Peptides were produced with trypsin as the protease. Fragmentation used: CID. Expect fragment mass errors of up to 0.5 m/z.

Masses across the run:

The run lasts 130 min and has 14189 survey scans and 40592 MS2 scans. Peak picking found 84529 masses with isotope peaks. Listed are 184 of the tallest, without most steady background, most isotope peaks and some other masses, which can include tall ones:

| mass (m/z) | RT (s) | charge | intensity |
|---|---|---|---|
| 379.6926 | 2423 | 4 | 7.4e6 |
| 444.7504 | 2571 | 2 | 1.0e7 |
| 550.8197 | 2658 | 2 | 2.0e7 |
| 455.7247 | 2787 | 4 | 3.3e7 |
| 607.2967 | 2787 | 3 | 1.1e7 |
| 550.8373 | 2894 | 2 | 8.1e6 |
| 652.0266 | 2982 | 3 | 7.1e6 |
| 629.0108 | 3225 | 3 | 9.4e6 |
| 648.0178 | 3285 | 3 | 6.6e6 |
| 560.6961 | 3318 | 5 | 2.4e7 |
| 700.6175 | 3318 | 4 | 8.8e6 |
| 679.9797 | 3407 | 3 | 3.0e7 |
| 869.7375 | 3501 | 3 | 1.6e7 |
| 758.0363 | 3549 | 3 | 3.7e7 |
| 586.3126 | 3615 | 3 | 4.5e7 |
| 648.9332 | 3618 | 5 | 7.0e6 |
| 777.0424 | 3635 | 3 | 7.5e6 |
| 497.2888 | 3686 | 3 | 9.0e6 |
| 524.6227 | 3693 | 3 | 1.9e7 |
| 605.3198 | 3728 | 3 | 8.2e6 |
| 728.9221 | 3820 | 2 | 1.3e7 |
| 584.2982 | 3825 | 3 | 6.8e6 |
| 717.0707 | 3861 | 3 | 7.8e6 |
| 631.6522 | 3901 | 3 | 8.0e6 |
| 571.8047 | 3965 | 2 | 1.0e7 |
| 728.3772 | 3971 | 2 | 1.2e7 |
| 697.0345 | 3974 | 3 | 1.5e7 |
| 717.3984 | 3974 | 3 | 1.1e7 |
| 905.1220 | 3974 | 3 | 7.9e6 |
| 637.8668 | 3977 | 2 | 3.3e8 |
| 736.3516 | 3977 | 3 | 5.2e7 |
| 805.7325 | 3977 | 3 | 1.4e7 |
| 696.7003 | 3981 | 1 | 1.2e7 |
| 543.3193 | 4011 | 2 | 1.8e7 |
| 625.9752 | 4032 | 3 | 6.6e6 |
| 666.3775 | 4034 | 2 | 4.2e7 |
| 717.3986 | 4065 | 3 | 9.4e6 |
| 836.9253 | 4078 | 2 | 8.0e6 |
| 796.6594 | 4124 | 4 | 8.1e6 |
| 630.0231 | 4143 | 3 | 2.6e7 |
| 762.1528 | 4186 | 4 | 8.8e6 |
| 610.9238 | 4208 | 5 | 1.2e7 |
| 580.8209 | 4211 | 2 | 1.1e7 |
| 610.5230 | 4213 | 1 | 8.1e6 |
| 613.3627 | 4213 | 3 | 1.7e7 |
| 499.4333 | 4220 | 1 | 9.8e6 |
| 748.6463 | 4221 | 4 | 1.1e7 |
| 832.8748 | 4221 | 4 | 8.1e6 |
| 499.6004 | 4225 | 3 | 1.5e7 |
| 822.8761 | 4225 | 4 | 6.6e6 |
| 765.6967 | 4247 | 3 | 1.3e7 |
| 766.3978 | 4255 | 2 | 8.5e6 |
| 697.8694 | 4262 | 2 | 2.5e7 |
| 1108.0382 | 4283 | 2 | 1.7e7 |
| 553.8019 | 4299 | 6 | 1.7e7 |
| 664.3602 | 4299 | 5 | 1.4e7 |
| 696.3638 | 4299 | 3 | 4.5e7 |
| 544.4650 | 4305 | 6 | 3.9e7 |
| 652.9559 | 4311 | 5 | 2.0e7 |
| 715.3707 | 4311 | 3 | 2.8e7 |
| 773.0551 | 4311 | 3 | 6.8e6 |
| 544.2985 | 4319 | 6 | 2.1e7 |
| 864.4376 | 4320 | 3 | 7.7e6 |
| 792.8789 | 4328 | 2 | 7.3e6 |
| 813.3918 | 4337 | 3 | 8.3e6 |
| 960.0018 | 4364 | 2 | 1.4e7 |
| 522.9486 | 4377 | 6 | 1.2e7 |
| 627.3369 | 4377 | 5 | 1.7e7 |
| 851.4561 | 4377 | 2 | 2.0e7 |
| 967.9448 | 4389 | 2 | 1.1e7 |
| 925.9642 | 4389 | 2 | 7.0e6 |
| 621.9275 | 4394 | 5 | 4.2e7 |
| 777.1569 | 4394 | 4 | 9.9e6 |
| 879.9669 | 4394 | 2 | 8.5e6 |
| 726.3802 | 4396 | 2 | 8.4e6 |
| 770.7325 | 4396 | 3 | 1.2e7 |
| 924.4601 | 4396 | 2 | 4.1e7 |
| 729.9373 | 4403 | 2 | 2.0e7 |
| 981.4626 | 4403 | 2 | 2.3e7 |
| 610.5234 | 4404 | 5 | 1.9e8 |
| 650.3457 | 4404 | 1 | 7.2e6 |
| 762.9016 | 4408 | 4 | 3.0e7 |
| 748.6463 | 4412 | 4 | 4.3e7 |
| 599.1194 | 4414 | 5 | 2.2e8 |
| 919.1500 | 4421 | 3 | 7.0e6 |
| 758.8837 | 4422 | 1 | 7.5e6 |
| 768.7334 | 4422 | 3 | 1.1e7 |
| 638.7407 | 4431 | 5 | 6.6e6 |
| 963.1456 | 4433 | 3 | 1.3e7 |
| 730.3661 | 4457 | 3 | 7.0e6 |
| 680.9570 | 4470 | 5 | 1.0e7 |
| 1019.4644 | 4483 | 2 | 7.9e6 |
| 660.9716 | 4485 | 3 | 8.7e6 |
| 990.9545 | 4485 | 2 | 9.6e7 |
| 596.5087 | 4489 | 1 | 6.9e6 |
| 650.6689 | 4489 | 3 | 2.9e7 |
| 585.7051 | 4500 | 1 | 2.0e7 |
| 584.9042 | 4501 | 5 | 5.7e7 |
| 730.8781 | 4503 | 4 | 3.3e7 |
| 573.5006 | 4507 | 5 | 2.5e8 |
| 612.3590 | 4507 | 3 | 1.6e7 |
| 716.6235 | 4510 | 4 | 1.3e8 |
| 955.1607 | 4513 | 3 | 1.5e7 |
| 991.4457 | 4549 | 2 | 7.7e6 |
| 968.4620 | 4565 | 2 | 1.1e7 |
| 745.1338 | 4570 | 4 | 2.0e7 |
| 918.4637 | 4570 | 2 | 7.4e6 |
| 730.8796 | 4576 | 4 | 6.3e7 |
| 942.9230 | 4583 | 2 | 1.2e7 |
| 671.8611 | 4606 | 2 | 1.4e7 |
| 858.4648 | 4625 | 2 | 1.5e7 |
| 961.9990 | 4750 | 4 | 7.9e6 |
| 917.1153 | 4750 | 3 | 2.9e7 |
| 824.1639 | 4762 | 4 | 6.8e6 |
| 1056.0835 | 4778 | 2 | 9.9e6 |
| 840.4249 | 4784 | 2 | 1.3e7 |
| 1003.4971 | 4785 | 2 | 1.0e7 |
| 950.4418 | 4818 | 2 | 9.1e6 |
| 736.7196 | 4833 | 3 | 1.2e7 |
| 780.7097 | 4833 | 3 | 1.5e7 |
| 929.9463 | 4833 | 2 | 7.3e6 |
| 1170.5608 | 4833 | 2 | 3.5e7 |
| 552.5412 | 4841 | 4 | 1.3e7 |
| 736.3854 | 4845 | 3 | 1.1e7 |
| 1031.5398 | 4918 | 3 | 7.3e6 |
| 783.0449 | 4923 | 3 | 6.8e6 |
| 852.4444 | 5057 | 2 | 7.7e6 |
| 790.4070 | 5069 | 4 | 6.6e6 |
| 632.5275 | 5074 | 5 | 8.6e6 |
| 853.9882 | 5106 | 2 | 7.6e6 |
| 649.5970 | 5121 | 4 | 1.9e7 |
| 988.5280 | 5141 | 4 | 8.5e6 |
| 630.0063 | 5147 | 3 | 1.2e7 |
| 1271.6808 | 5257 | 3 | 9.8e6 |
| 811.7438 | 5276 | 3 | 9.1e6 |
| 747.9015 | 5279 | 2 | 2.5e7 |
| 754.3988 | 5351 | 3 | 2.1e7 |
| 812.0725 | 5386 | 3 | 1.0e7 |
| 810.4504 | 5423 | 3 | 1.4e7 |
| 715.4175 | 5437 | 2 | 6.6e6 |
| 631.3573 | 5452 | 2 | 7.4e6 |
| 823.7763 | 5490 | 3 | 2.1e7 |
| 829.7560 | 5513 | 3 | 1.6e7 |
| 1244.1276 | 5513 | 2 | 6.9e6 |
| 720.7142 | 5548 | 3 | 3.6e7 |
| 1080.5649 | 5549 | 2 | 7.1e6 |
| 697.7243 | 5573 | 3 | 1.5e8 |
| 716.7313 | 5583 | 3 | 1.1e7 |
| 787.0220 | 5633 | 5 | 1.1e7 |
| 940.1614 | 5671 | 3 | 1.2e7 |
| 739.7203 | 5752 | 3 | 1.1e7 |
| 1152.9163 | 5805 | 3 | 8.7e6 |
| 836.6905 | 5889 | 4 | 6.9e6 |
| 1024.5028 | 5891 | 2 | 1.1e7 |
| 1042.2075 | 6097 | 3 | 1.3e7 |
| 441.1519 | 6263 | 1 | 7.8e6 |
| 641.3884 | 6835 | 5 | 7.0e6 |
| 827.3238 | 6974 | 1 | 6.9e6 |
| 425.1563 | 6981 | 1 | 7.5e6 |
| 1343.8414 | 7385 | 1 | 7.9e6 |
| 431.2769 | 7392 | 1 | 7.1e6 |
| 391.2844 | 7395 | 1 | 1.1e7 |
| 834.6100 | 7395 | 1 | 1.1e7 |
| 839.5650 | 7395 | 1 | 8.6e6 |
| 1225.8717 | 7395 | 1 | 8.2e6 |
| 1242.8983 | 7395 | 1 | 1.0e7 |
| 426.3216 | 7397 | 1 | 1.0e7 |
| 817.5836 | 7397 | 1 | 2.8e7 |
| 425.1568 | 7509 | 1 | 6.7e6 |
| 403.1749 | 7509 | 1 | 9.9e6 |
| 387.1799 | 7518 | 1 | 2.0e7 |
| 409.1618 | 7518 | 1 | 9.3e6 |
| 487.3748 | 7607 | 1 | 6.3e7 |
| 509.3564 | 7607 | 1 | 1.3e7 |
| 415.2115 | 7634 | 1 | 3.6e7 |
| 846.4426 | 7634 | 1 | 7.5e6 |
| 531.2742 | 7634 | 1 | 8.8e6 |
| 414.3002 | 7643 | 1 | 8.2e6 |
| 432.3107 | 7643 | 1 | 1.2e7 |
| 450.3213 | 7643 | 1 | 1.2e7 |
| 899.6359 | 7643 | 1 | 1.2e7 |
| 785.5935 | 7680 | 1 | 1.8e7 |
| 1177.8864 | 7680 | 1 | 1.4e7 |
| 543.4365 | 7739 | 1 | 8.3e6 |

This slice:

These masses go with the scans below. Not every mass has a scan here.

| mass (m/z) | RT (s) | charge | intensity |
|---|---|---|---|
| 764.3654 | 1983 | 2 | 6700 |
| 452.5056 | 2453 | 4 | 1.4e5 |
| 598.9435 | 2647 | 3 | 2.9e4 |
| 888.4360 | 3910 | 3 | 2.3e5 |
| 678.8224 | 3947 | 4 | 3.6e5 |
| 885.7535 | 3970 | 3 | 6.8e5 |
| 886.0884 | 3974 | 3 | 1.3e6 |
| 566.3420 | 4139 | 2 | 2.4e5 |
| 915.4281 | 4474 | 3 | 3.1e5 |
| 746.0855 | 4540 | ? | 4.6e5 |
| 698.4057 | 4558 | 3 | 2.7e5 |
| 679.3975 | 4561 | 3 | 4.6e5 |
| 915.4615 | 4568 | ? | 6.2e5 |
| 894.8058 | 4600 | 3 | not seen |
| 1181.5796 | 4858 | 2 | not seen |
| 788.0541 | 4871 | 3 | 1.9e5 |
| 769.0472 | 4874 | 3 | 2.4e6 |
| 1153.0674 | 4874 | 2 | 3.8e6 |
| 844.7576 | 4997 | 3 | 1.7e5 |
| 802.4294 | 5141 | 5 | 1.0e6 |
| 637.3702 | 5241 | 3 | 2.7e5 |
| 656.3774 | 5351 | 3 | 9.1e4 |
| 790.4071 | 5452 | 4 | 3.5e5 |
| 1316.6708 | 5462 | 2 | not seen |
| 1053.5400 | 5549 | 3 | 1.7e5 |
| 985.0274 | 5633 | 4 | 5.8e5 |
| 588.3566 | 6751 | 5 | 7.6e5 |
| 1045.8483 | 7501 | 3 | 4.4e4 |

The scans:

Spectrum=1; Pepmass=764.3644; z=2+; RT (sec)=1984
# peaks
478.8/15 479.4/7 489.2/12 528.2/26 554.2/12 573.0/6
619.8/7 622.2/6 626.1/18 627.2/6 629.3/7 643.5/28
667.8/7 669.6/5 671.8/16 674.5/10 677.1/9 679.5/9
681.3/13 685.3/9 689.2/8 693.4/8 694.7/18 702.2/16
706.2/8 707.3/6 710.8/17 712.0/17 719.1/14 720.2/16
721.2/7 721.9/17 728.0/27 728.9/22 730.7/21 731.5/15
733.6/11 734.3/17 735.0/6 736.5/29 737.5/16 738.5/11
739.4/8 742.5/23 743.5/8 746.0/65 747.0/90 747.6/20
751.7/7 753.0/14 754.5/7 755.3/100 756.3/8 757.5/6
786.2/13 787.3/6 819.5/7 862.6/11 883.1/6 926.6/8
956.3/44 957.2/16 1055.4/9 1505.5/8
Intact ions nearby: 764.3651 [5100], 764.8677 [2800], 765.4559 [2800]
Fragment ions: {"478.8": "y8(2+)", "489.2": "y4", "528.2": "y9(2+)", "554.2": "b5-H2O", "619.8": "b11(2+)", "626.1": "y5", "627.2": "y5+i", "629.3": "b6", "643.5": "y11(2+)", "755.3": "prec-H2O(2+)", "786.2": "y6", "787.3": "y6+i", "956.3": "y8", "957.2": "y8+i", "1055.4": "y9"}
Best candidate: EITEVGLC[+57.0215]HAQDR [99%]

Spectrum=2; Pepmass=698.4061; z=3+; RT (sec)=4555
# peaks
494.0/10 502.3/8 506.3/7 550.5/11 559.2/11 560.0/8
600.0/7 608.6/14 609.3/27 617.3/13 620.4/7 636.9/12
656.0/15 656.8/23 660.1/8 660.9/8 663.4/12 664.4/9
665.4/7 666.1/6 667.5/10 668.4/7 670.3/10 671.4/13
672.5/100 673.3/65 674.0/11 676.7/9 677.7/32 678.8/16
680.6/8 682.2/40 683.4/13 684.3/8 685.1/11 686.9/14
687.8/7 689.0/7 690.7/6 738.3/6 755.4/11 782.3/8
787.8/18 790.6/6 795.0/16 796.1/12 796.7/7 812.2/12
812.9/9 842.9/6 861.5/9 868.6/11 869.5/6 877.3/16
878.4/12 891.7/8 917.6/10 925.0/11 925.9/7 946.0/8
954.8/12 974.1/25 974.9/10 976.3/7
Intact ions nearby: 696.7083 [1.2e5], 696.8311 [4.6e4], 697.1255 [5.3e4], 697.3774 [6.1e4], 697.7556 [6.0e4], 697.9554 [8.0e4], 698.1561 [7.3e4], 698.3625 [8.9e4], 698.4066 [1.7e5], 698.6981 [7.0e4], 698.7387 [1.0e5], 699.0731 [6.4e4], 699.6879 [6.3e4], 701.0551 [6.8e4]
Fragment ions: no assignments
Best candidate: not identified

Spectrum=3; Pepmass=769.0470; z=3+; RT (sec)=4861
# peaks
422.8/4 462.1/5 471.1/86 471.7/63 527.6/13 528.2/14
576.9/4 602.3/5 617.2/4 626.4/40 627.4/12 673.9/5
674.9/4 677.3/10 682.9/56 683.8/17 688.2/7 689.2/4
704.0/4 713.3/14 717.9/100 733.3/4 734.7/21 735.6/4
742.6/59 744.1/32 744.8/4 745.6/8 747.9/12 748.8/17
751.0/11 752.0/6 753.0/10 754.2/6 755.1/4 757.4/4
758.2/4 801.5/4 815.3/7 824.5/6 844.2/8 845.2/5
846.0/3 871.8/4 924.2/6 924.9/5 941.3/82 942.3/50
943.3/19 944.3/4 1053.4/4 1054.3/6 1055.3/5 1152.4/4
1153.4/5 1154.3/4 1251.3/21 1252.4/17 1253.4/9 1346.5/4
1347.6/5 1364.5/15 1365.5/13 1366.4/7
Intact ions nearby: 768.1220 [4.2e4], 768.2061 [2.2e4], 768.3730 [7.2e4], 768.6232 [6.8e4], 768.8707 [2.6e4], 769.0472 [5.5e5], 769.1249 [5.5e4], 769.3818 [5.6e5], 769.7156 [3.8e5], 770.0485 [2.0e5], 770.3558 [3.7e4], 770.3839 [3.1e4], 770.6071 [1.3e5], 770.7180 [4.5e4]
Fragment ions: {"471.1": "y9(2+)", "528.2": "y10(2+)", "617.2": "b11-H2O(2+)", "626.4": "b11(2+)", "677.3": "b6 or y13(2+)", "682.9": "b12(2+)", "748.8": "y14-NH3(2+) or y14-H2O(2+)", "757.4": "y14(2+)", "844.2": "y8", "845.2": "y8+i", "941.3": "y9", "942.3": "y9+i", "1054.3": "y10", "1152.4": "b10", "1153.4": "y11", "1154.3": "y11+i", "1251.3": "b11", "1252.4": "b11+i", "1346.5": "b12-H2O", "1347.6": "b12-H2O+i", "1364.5": "b12", "1365.5": "b12+i"}
Best candidate: SLESFLDC[+57.0215]SLVLPPTDAPSEK [90%]

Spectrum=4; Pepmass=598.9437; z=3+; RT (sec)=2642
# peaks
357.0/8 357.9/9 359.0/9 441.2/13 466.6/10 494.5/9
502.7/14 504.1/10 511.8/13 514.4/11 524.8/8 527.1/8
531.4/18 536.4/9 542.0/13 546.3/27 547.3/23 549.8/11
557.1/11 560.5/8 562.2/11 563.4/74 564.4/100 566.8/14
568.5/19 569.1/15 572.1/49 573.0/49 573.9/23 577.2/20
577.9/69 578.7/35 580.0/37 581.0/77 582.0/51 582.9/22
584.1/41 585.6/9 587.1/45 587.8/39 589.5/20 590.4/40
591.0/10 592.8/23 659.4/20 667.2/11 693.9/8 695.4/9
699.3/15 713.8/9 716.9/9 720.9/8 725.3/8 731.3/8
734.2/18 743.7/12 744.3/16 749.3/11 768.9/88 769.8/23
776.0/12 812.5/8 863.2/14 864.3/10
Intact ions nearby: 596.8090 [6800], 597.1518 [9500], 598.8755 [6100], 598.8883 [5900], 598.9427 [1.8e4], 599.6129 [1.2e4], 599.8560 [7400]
Fragment ions: {"466.6": "b7(2+)", "531.4": "b8(2+)", "562.2": "b4", "695.4": "y11(2+)", "725.3": "b11(2+)", "734.2": "y6", "768.9": "y12(2+)", "812.5": "y13(2+)", "863.2": "y7"}
Best candidate: [+57.0215]-NSFREQLEEEEEAK [85%] or something unlisted [15%]

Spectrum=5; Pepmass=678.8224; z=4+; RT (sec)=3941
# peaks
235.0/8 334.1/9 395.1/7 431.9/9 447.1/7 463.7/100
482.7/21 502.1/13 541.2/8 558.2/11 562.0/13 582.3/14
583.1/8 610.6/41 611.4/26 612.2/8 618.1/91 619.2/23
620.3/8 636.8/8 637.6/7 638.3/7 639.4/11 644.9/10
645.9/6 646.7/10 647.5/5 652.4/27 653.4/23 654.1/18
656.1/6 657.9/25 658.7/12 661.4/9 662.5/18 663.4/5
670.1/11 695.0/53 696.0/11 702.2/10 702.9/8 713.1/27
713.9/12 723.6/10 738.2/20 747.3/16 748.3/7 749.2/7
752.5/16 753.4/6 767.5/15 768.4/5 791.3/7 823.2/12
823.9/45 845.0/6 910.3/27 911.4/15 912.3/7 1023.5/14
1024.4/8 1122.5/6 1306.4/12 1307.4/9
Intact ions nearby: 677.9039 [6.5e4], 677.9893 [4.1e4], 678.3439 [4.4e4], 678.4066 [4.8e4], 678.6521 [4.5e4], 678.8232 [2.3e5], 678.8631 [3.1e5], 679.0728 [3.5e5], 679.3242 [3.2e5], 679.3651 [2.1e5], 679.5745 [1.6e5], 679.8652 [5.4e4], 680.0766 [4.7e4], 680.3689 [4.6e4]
Fragment ions: no assignments
Best candidate: no peptide assigned

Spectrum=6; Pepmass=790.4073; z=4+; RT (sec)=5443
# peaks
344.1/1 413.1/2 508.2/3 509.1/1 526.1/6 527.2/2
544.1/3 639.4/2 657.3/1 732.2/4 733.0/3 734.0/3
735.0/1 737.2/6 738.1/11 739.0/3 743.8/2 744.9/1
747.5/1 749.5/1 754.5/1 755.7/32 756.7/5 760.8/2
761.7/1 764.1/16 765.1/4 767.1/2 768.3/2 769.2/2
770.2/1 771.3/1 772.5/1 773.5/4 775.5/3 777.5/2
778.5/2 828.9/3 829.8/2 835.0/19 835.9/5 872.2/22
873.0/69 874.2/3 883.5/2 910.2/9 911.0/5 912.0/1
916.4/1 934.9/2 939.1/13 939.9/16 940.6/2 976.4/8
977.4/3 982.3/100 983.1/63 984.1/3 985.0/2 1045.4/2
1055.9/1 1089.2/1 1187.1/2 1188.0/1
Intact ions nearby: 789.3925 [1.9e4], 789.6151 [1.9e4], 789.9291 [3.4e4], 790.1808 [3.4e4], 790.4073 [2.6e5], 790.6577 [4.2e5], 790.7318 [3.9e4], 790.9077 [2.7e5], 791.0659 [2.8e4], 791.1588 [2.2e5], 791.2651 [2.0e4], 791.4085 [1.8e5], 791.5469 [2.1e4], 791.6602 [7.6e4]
Fragment ions: {"544.1": "b5", "755.7": "b14(2+)", "835.0": "y22(3+)", "883.5": "b8", "910.2": "y24(3+)", "939.1": "y25(3+)", "982.3": "y26(3+) or b9", "1187.1": "y21(2+)"}
Best candidate: TIESILEPVAQQISH[+57.0215]LVIMHEEGEVDGK [10%] or TIESILEPVAQQISHLVIMH[+57.0215]EEGEVDGK [10%] or TIESILEPVAQQISHLVIM[+57.0215]HEEGEVDGK [5%] or something unlisted [75%]
The doubt is over which residue is modified.

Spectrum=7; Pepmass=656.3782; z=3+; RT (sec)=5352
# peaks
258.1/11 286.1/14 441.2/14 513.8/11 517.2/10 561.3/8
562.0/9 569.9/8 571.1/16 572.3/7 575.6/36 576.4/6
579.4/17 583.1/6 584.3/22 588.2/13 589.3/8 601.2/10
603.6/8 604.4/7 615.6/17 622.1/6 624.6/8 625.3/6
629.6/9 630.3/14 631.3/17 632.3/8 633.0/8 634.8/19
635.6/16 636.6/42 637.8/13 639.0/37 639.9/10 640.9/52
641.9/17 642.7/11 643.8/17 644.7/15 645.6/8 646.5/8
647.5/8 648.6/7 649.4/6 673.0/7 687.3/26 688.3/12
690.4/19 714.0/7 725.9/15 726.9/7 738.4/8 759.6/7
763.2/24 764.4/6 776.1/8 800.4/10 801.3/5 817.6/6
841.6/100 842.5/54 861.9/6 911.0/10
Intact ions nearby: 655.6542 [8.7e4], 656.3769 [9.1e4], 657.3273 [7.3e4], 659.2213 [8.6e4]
Fragment ions: {"258.1": "a2", "286.1": "b2", "517.2": "y5", "588.2": "y6", "640.9": "b11(2+)", "649.4": "y12(2+)", "687.3": "y7", "688.3": "y7+i", "690.4": "b12(2+)", "725.9": "b13(2+)", "800.4": "y8", "801.3": "y8+i", "841.6": "y16(2+)", "911.0": "b17(2+)"}
Best candidate: [+57.0215]-DLPESALRDLIVATVAVK [35%] or D[+57.0215]LPESALRDLIVATVAVK [25%] or something unlisted [40%]
The doubt is over which residue is modified.

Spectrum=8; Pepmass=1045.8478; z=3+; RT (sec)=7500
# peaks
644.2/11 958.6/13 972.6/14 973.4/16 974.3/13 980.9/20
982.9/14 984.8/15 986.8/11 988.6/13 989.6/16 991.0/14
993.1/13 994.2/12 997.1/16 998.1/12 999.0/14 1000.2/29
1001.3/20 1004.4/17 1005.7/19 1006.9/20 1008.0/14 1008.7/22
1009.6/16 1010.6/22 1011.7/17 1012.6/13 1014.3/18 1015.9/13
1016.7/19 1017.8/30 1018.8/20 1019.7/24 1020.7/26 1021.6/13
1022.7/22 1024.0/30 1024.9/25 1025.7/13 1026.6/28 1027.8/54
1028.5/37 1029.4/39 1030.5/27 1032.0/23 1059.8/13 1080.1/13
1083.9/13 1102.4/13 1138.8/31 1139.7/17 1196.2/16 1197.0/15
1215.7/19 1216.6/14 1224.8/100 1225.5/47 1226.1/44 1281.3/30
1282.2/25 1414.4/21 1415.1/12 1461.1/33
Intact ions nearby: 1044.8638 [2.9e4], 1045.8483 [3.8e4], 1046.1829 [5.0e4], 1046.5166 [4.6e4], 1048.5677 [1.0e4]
Fragment ions: no assignments
Best candidate: no reliable match

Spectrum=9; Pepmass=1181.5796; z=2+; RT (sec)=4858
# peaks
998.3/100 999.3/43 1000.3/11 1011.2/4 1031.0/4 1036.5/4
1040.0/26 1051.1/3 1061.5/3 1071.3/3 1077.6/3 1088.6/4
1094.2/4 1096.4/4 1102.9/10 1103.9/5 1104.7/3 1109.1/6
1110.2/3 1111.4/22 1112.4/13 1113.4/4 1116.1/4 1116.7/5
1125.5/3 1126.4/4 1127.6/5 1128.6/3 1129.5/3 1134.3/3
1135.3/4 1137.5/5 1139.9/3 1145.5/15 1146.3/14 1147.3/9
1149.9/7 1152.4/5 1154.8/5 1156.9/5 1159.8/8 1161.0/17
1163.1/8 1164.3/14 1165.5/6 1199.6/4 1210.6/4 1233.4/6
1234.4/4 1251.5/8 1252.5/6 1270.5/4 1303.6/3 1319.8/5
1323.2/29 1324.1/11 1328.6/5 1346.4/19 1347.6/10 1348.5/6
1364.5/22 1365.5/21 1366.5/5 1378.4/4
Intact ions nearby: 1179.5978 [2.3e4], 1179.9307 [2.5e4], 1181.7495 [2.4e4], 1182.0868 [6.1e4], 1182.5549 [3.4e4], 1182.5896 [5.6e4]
Fragment ions: {"998.3": "y9", "999.3": "y9+i", "1111.4": "y10", "1112.4": "y10+i", "1152.4": "b10", "1210.6": "y11", "1251.5": "b11", "1252.5": "b11+i", "1364.5": "b12", "1365.5": "b12+i"}
Best candidate: SLESFLDC[+57.0215]SLVLPPTD[+57.0215]APSEK [20%] or SLESFLDC[+57.0215]SLVLPPTDAPSE[+57.0215]K [15%] or something unlisted [65%]
The doubt is over which residue is modified.

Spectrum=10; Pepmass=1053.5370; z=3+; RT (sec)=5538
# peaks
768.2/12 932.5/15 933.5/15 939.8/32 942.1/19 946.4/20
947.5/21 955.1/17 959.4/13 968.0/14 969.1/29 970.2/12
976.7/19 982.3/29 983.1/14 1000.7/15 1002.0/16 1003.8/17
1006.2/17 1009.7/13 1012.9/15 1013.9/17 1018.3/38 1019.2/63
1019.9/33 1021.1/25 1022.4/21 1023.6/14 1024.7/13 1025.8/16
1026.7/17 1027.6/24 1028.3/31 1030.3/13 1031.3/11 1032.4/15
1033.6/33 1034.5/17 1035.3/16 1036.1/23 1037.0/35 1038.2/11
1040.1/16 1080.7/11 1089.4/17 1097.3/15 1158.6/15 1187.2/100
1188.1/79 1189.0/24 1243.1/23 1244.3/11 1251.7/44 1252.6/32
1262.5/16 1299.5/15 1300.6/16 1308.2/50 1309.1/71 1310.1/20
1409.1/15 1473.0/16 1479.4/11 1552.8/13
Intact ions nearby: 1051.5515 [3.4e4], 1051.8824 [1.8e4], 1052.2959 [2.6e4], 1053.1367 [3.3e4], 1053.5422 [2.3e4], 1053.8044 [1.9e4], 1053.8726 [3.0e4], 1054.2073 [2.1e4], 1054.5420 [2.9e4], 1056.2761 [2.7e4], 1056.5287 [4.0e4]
Fragment ions: {"768.2": "b7-H2O", "1019.9": "y27(3+)", "1080.7": "b19(2+)", "1187.2": "y21(2+)", "1251.7": "y22(2+)", "1308.2": "y23(2+)"}
Best candidate: TIESILEPVAQQISH[+57.0215]LVIMHEEGEVDGK [10%] or TIESILEPVAQQISHLVIMH[+57.0215]EEGEVDGK [10%] or TIESILEPVAQQISHLVIM[+57.0215]HEEGEVDGK [5%] or something unlisted [75%]
The doubt is over which residue is modified.

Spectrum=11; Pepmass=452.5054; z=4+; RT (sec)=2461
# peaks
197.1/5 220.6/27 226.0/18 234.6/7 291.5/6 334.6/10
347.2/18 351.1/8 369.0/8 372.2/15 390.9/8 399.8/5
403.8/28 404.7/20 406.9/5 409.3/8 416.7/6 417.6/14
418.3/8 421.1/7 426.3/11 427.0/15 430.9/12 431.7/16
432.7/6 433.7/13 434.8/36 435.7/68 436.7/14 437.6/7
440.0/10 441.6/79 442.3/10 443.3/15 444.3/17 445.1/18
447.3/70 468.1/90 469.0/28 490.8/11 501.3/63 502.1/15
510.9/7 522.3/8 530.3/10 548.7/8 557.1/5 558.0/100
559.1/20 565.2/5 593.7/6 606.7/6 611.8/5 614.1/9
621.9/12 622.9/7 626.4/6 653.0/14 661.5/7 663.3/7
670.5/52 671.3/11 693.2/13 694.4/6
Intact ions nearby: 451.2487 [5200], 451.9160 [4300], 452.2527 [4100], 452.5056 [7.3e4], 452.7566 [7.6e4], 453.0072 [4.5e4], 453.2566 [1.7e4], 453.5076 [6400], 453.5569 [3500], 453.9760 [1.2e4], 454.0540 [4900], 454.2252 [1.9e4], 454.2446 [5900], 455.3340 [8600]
Fragment ions: {"347.2": "b6(2+)", "351.1": "b3-H2O", "369.0": "b3", "403.8": "b7(2+)", "445.1": "y8(2+) or b12(3+)", "447.3": "y12(3+)", "468.1": "b4", "469.0": "b4+i", "501.3": "y9(2+)", "558.0": "y10(2+)", "565.2": "b5", "621.9": "y11(2+)", "670.5": "y12(2+)"}
Best candidate: HC[+57.0215]AVPQLIATLKN[+0.9840]GRK [80%] or something unlisted [20%]

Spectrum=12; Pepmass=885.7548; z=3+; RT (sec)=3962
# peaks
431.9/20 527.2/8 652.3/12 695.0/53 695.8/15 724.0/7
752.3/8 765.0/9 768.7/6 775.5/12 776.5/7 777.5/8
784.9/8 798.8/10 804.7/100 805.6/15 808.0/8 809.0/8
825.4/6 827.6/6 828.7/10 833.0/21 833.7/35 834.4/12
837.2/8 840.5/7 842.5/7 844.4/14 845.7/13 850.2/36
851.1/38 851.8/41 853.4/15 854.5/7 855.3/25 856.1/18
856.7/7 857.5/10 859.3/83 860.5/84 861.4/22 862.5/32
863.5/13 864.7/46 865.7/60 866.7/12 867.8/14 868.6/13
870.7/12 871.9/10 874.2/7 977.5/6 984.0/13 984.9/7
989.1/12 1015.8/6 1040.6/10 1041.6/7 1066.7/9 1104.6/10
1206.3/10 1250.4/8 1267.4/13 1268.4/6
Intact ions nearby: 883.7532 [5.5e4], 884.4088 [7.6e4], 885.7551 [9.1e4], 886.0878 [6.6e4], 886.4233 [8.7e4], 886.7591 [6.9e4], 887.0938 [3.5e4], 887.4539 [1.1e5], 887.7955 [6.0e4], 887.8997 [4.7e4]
Fragment ions: {"652.3": "y6", "695.0": "y14(2+)", "752.3": "y15(2+)", "775.5": "b14(2+)", "804.7": "y22(3+)", "833.7": "y16(2+)", "862.5": "y8", "863.5": "y8+i", "977.5": "y9", "984.0": "y18(2+)", "1040.6": "y19(2+)", "1066.7": "b20(2+)", "1206.3": "y22(2+)", "1267.4": "b10", "1268.4": "b10+i"}
Best candidate: EDPAYLHYYDPAGGEDPLGAVHLR [99%]

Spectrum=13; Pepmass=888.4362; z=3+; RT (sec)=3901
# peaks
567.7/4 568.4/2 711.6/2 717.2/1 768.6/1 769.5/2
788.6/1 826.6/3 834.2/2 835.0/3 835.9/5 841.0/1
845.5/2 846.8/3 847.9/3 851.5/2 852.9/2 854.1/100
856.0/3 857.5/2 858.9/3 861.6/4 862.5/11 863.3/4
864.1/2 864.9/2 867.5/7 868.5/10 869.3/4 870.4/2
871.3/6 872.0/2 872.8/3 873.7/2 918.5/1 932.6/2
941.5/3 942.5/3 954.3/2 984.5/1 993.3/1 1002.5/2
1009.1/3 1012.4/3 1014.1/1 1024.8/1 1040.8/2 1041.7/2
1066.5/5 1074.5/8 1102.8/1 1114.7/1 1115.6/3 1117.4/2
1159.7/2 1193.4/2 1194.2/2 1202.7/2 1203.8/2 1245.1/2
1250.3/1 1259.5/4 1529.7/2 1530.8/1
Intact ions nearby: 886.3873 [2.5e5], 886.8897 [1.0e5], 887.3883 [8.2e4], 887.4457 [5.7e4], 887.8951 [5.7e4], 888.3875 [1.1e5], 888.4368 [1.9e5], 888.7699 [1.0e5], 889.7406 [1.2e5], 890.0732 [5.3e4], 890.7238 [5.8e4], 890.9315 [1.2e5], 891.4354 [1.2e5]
Fragment ions: {"852.9": "y16-H2O(2+)", "857.5": "b15-H2O(2+)", "941.5": "b7", "1012.4": "b8", "1040.8": "y19(2+)", "1115.6": "b19(2+)"}
Best candidate: [+57.0215]-LQRELEDATETADAMNREVSSLK [20%] or LQRELED[+57.0215]ATETADAMNREVSSLK [10%] or something unlisted [70%]
The doubt is over which residue is modified.

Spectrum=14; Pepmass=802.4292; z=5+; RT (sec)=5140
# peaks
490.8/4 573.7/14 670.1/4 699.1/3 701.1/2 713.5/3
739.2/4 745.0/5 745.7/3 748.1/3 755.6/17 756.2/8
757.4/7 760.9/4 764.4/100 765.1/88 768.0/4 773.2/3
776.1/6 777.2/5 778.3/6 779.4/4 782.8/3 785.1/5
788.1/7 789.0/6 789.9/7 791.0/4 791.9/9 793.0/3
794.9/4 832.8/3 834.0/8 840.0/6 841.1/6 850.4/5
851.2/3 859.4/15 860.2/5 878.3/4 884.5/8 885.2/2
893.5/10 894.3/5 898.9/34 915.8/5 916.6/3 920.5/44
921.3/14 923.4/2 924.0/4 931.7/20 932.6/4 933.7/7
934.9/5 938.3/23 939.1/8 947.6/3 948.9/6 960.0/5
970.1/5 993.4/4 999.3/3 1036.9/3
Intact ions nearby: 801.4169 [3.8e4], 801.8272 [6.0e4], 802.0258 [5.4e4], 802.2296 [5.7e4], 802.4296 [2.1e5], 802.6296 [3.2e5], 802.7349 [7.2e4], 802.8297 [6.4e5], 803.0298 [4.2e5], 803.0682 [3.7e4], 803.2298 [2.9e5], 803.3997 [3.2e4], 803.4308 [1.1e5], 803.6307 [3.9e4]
Fragment ions: no assignments
Best candidate: not identified

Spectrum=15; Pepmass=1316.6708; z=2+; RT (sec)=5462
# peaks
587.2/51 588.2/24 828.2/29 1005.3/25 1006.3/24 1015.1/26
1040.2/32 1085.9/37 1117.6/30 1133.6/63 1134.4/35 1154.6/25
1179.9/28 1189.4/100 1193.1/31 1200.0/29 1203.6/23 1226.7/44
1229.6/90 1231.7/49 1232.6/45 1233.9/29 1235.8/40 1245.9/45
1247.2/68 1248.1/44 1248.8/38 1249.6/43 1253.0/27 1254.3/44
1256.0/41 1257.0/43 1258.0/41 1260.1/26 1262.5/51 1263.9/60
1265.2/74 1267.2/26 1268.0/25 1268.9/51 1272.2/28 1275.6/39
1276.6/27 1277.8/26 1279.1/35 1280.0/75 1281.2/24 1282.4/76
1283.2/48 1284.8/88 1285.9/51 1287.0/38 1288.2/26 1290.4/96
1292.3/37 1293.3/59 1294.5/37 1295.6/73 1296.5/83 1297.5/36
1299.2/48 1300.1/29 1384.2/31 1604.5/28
Fragment ions: {"587.2": "b5", "588.2": "b5+i", "828.2": "b7", "1005.3": "y9", "1133.6": "y10", "1134.4": "y10+i", "1248.8": "y11", "1604.5": "y14"}
Best candidate: [-17.0265]-QITNFQLSIENLDQSLANYGRPK [90%]

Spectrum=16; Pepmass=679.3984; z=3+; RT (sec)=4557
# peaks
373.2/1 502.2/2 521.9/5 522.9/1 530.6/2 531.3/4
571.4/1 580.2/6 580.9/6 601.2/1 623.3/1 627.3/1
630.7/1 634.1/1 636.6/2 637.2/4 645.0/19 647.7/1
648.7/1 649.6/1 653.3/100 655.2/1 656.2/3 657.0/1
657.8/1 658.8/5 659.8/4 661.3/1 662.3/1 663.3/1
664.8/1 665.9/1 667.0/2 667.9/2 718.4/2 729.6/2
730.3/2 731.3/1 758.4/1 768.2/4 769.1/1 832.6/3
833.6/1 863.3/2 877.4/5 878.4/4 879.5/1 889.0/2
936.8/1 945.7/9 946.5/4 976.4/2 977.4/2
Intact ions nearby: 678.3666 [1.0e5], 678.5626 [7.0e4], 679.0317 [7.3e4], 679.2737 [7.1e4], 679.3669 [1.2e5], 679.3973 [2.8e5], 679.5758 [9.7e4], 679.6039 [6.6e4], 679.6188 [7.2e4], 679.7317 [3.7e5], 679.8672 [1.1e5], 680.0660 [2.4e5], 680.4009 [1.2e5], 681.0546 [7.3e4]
Fragment ions: {"530.6": "b12(2+)", "580.2": "b13(2+)", "645.0": "b14-H2O(2+)", "832.6": "b17(2+)", "877.4": "y7", "878.4": "y7+i", "945.7": "b19(2+) or y18-H2O(2+)", "976.4": "y8"}
Best candidate: GAPPKIPGGATLVFEVELLK [99%]

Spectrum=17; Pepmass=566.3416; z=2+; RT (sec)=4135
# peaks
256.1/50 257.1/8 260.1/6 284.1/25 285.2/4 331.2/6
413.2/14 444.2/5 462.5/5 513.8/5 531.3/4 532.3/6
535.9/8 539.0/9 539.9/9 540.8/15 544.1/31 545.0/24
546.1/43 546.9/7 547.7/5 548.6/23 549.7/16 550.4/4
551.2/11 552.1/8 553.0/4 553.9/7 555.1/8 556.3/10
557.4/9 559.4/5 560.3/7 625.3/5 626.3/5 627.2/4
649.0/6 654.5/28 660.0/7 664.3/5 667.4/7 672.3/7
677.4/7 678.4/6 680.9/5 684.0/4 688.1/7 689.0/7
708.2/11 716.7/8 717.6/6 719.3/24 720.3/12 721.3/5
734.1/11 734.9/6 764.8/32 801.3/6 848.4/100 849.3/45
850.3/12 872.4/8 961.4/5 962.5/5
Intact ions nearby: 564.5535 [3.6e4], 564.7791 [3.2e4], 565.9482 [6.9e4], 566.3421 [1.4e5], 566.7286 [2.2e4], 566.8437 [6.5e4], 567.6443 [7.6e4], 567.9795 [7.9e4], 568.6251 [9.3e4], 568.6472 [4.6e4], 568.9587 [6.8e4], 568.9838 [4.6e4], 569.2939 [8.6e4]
Fragment ions: {"256.1": "a2", "260.1": "y2", "284.1": "b2", "331.2": "y3", "413.2": "b3", "444.2": "y4", "560.3": "b4", "719.3": "y6", "720.3": "y6+i", "801.3": "b6", "848.4": "y7", "849.3": "y7+i", "872.4": "b7", "961.4": "y8"}
Best candidate: [+57.0215]-LLEFQLALK [85%] or something unlisted [15%]

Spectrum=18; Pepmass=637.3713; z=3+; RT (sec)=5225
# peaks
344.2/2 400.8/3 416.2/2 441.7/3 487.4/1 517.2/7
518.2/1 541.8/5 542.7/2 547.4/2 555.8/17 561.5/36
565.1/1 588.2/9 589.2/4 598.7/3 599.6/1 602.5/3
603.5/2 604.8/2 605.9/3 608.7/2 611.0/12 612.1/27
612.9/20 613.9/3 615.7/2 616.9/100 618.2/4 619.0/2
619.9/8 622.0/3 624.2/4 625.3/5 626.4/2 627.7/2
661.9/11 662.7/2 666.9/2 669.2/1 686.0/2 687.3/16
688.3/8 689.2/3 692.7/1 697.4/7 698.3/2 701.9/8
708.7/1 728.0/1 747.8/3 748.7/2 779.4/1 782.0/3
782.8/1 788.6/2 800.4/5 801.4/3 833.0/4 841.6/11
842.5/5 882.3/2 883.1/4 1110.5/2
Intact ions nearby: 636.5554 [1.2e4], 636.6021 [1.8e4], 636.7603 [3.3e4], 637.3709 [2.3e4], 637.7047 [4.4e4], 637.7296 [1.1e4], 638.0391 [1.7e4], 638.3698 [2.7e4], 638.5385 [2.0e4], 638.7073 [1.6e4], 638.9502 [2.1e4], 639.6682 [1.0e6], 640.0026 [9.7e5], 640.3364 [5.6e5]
Fragment ions: {"400.8": "y8(2+)", "416.2": "y4", "441.7": "b8(2+)", "517.2": "y5", "518.2": "y5+i", "555.8": "b10(2+)", "561.5": "y16(3+)", "588.2": "y6", "589.2": "y6+i", "612.1": "b11(2+)", "661.9": "b12(2+)", "687.3": "y7", "688.3": "y7+i", "697.4": "b13(2+)", "747.8": "b14(2+)", "800.4": "y8", "801.4": "y8+i", "841.6": "y16(2+)"}
Best candidate: DLPESALRDLIVATVAVK [99%]

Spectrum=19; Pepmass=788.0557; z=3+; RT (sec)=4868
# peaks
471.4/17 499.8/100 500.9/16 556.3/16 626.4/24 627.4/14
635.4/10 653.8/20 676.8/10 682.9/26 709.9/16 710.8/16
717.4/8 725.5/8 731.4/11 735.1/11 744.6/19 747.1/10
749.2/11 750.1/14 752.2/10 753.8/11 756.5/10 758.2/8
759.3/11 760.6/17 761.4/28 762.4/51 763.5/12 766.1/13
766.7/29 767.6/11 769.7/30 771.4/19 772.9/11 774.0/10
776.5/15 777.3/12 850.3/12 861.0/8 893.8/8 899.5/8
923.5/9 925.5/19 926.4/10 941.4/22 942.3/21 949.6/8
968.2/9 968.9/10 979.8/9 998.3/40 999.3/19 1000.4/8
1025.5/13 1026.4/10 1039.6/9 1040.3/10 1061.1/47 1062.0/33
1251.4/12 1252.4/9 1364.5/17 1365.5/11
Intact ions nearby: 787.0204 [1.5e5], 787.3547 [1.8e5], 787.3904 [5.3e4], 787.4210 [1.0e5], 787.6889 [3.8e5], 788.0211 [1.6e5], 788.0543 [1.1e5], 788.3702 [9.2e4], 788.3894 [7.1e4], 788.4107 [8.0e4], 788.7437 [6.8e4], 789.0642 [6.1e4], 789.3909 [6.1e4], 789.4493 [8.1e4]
Fragment ions: {"499.8": "y9(2+)", "556.3": "y10(2+)", "626.4": "b11(2+)", "682.9": "b12(2+)", "731.4": "b13(2+)", "923.5": "b17(2+)", "998.3": "y9", "999.3": "y9+i", "1039.6": "b9", "1251.4": "b11", "1252.4": "b11+i", "1364.5": "b12", "1365.5": "b12+i"}
Best candidate: SLESFLDC[+57.0215]SLVLPPTDAPSE[+57.0215]K [25%] or SLESFLDC[+57.0215]SLVLPPTD[+57.0215]APSEK [10%] or something unlisted [65%]
The doubt is over which residue is modified.

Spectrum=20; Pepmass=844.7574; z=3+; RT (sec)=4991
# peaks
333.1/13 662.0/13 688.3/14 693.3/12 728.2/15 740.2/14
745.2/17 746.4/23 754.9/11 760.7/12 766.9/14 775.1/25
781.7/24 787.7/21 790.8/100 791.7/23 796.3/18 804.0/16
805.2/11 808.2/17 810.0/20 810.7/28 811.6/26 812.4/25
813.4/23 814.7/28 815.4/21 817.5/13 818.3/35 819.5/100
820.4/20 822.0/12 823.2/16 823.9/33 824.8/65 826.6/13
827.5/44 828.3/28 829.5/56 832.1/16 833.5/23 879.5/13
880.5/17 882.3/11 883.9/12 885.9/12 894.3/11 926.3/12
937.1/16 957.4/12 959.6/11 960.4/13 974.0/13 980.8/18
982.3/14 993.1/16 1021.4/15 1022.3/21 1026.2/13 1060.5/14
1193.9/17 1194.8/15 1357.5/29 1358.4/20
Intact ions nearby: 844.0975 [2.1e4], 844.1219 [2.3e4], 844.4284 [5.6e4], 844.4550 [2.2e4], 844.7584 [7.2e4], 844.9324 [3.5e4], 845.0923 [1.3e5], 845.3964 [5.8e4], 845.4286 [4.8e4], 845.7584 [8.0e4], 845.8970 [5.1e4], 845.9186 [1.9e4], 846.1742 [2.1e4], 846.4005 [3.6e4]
Fragment ions: {"662.0": "y12(2+)", "688.3": "y6 or b6", "745.2": "y7", "766.9": "y14(2+)", "787.7": "b15(2+)", "818.3": "a8", "879.5": "y17(2+)", "894.3": "b17(2+)", "959.6": "y9", "980.8": "y19(2+) or b19(2+)", "1060.5": "y20(2+)", "1193.9": "b23(2+)"}
Best candidate: LSLVC[+57.0215]DSAPGPITM[+15.9949]DLTGDLEALK [90%]

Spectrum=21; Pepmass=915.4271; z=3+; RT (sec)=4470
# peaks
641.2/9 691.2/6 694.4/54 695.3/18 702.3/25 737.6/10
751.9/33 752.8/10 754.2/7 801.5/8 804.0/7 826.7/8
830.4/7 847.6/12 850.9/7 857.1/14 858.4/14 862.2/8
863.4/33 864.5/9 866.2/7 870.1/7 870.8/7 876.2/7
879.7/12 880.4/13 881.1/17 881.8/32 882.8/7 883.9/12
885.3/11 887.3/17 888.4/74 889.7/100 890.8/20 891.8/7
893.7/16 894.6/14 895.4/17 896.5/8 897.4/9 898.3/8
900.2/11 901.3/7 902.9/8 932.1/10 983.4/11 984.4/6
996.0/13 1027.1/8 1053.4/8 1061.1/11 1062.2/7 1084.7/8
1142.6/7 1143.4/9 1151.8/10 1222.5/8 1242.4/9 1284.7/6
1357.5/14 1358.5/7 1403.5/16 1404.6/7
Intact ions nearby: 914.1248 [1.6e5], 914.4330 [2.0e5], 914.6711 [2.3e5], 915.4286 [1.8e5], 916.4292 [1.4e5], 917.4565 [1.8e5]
Fragment ions: {"641.2": "b5", "691.2": "y6", "694.4": "y12(2+)", "751.9": "y13(2+)", "754.2": "b6", "801.5": "y14(2+)", "881.8": "y15(2+)", "887.3": "y8", "932.1": "y16(2+)", "983.4": "b8", "984.4": "b8+i", "996.0": "y17(2+)", "1143.4": "b9"}
Best candidate: [+57.0215]-ILDELLQTC[+57.0215]VDPQDC[+57.0215]PVC[+57.0215]EVAGR [30%] or something unlisted [70%]

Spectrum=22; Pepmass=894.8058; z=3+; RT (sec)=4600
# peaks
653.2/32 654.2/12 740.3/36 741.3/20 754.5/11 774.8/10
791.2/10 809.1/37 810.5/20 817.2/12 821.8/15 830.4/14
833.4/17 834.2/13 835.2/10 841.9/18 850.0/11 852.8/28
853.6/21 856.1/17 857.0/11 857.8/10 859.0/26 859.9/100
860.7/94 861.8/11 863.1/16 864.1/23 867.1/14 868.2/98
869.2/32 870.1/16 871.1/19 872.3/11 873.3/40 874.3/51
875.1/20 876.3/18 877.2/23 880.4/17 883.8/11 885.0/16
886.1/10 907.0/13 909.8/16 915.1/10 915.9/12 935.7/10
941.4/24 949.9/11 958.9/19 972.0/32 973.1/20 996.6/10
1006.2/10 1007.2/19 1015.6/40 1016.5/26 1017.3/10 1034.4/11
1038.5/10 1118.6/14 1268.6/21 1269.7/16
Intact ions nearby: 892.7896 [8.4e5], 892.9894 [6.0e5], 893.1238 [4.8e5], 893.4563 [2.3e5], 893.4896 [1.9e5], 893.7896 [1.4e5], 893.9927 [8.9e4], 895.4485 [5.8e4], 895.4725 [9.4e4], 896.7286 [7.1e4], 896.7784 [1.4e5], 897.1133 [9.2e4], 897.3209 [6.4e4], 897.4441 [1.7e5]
Fragment ions: {"653.2": "y6", "654.2": "y6+i", "740.3": "y7", "741.3": "y7+i", "909.8": "y16(2+)", "972.0": "b17(2+)", "1015.6": "b18(2+)", "1268.6": "b23(2+)"}
Best candidate: [+57.0215]-IGFGAFVDKPVSPYMYISPPQAIK [20%] or IGFGAFVDKPVSPYM[+57.0215]YISPPQAIK [15%] or something unlisted [65%]
The doubt is over which residue is modified.

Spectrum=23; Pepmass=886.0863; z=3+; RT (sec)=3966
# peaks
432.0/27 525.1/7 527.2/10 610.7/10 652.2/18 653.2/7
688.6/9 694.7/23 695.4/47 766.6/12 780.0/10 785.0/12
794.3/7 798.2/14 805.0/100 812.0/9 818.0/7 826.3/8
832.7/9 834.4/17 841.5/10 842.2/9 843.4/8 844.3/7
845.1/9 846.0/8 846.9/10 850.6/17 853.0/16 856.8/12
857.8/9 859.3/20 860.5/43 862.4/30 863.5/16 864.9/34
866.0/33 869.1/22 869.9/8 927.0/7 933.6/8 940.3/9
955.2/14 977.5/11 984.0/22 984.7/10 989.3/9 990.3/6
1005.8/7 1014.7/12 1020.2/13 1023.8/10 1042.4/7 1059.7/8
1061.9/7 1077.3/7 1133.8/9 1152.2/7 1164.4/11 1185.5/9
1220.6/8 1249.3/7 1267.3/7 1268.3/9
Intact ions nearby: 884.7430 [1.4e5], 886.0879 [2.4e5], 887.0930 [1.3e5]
Fragment ions: {"610.7": "y12(2+) or y17(3+)", "652.2": "y6", "653.2": "y6+i", "694.7": "y14(2+)", "826.3": "b7", "834.4": "y16(2+)", "862.4": "y8", "863.5": "y8+i", "977.5": "y9", "984.0": "y18(2+)", "989.3": "b8", "990.3": "b8+i", "1152.2": "b9", "1220.6": "y12", "1249.3": "b10-H2O", "1267.3": "b10"}
Best candidate: EDPAYLHYYDPAGGEDPLGAVHLR isolated at M+1 [40%] or something unlisted [60%]

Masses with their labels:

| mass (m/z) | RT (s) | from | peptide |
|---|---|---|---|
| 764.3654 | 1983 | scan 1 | EITEVGLC[+57.0215]HAQDR |
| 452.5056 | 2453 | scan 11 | HC[+57.0215]AVPQLIATLKN[+0.9840]GRK (uncertain) |
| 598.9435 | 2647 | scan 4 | [+57.0215]-NSFREQLEEEEEAK |
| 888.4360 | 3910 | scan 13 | [+57.0215]-LQRELEDATETADAMNREVSSLK (only a guess) |
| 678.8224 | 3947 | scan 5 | unassigned |
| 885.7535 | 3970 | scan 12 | EDPAYLHYYDPAGGEDPLGAVHLR |
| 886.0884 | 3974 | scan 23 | EDPAYLHYYDPAGGEDPLGAVHLR isolated at M+1 (only a guess) |
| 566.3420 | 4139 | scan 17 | [+57.0215]-LLEFQLALK |
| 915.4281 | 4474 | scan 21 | [+57.0215]-ILDELLQTC[+57.0215]VDPQDC[+57.0215]PVC[+57.0215]EVAGR (only a guess) |
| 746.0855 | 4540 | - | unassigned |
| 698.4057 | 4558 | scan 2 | unassigned |
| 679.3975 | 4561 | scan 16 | GAPPKIPGGATLVFEVELLK |
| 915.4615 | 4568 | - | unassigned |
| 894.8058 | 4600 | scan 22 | [+57.0215]-IGFGAFVDKPVSPYMYISPPQAIK (only a guess) |
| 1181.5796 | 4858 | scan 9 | SLESFLDC[+57.0215]SLVLPPTD[+57.0215]APSEK (only a guess) |
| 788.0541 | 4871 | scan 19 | SLESFLDC[+57.0215]SLVLPPTDAPSE[+57.0215]K (only a guess) |
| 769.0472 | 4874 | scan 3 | SLESFLDC[+57.0215]SLVLPPTDAPSEK |
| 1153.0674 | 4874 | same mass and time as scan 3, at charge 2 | SLESFLDC[+57.0215]SLVLPPTDAPSEK |
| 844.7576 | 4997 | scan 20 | LSLVC[+57.0215]DSAPGPITM[+15.9949]DLTGDLEALK |
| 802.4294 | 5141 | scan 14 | unassigned |
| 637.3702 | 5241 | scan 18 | DLPESALRDLIVATVAVK |
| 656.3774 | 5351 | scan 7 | [+57.0215]-DLPESALRDLIVATVAVK (only a guess) |
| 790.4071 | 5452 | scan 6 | TIESILEPVAQQISH[+57.0215]LVIMHEEGEVDGK (only a guess) |
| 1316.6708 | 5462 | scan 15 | [-17.0265]-QITNFQLSIENLDQSLANYGRPK |
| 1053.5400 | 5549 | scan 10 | TIESILEPVAQQISH[+57.0215]LVIMHEEGEVDGK (only a guess) |
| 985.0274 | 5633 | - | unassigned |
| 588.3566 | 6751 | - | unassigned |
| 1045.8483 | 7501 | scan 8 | unassigned |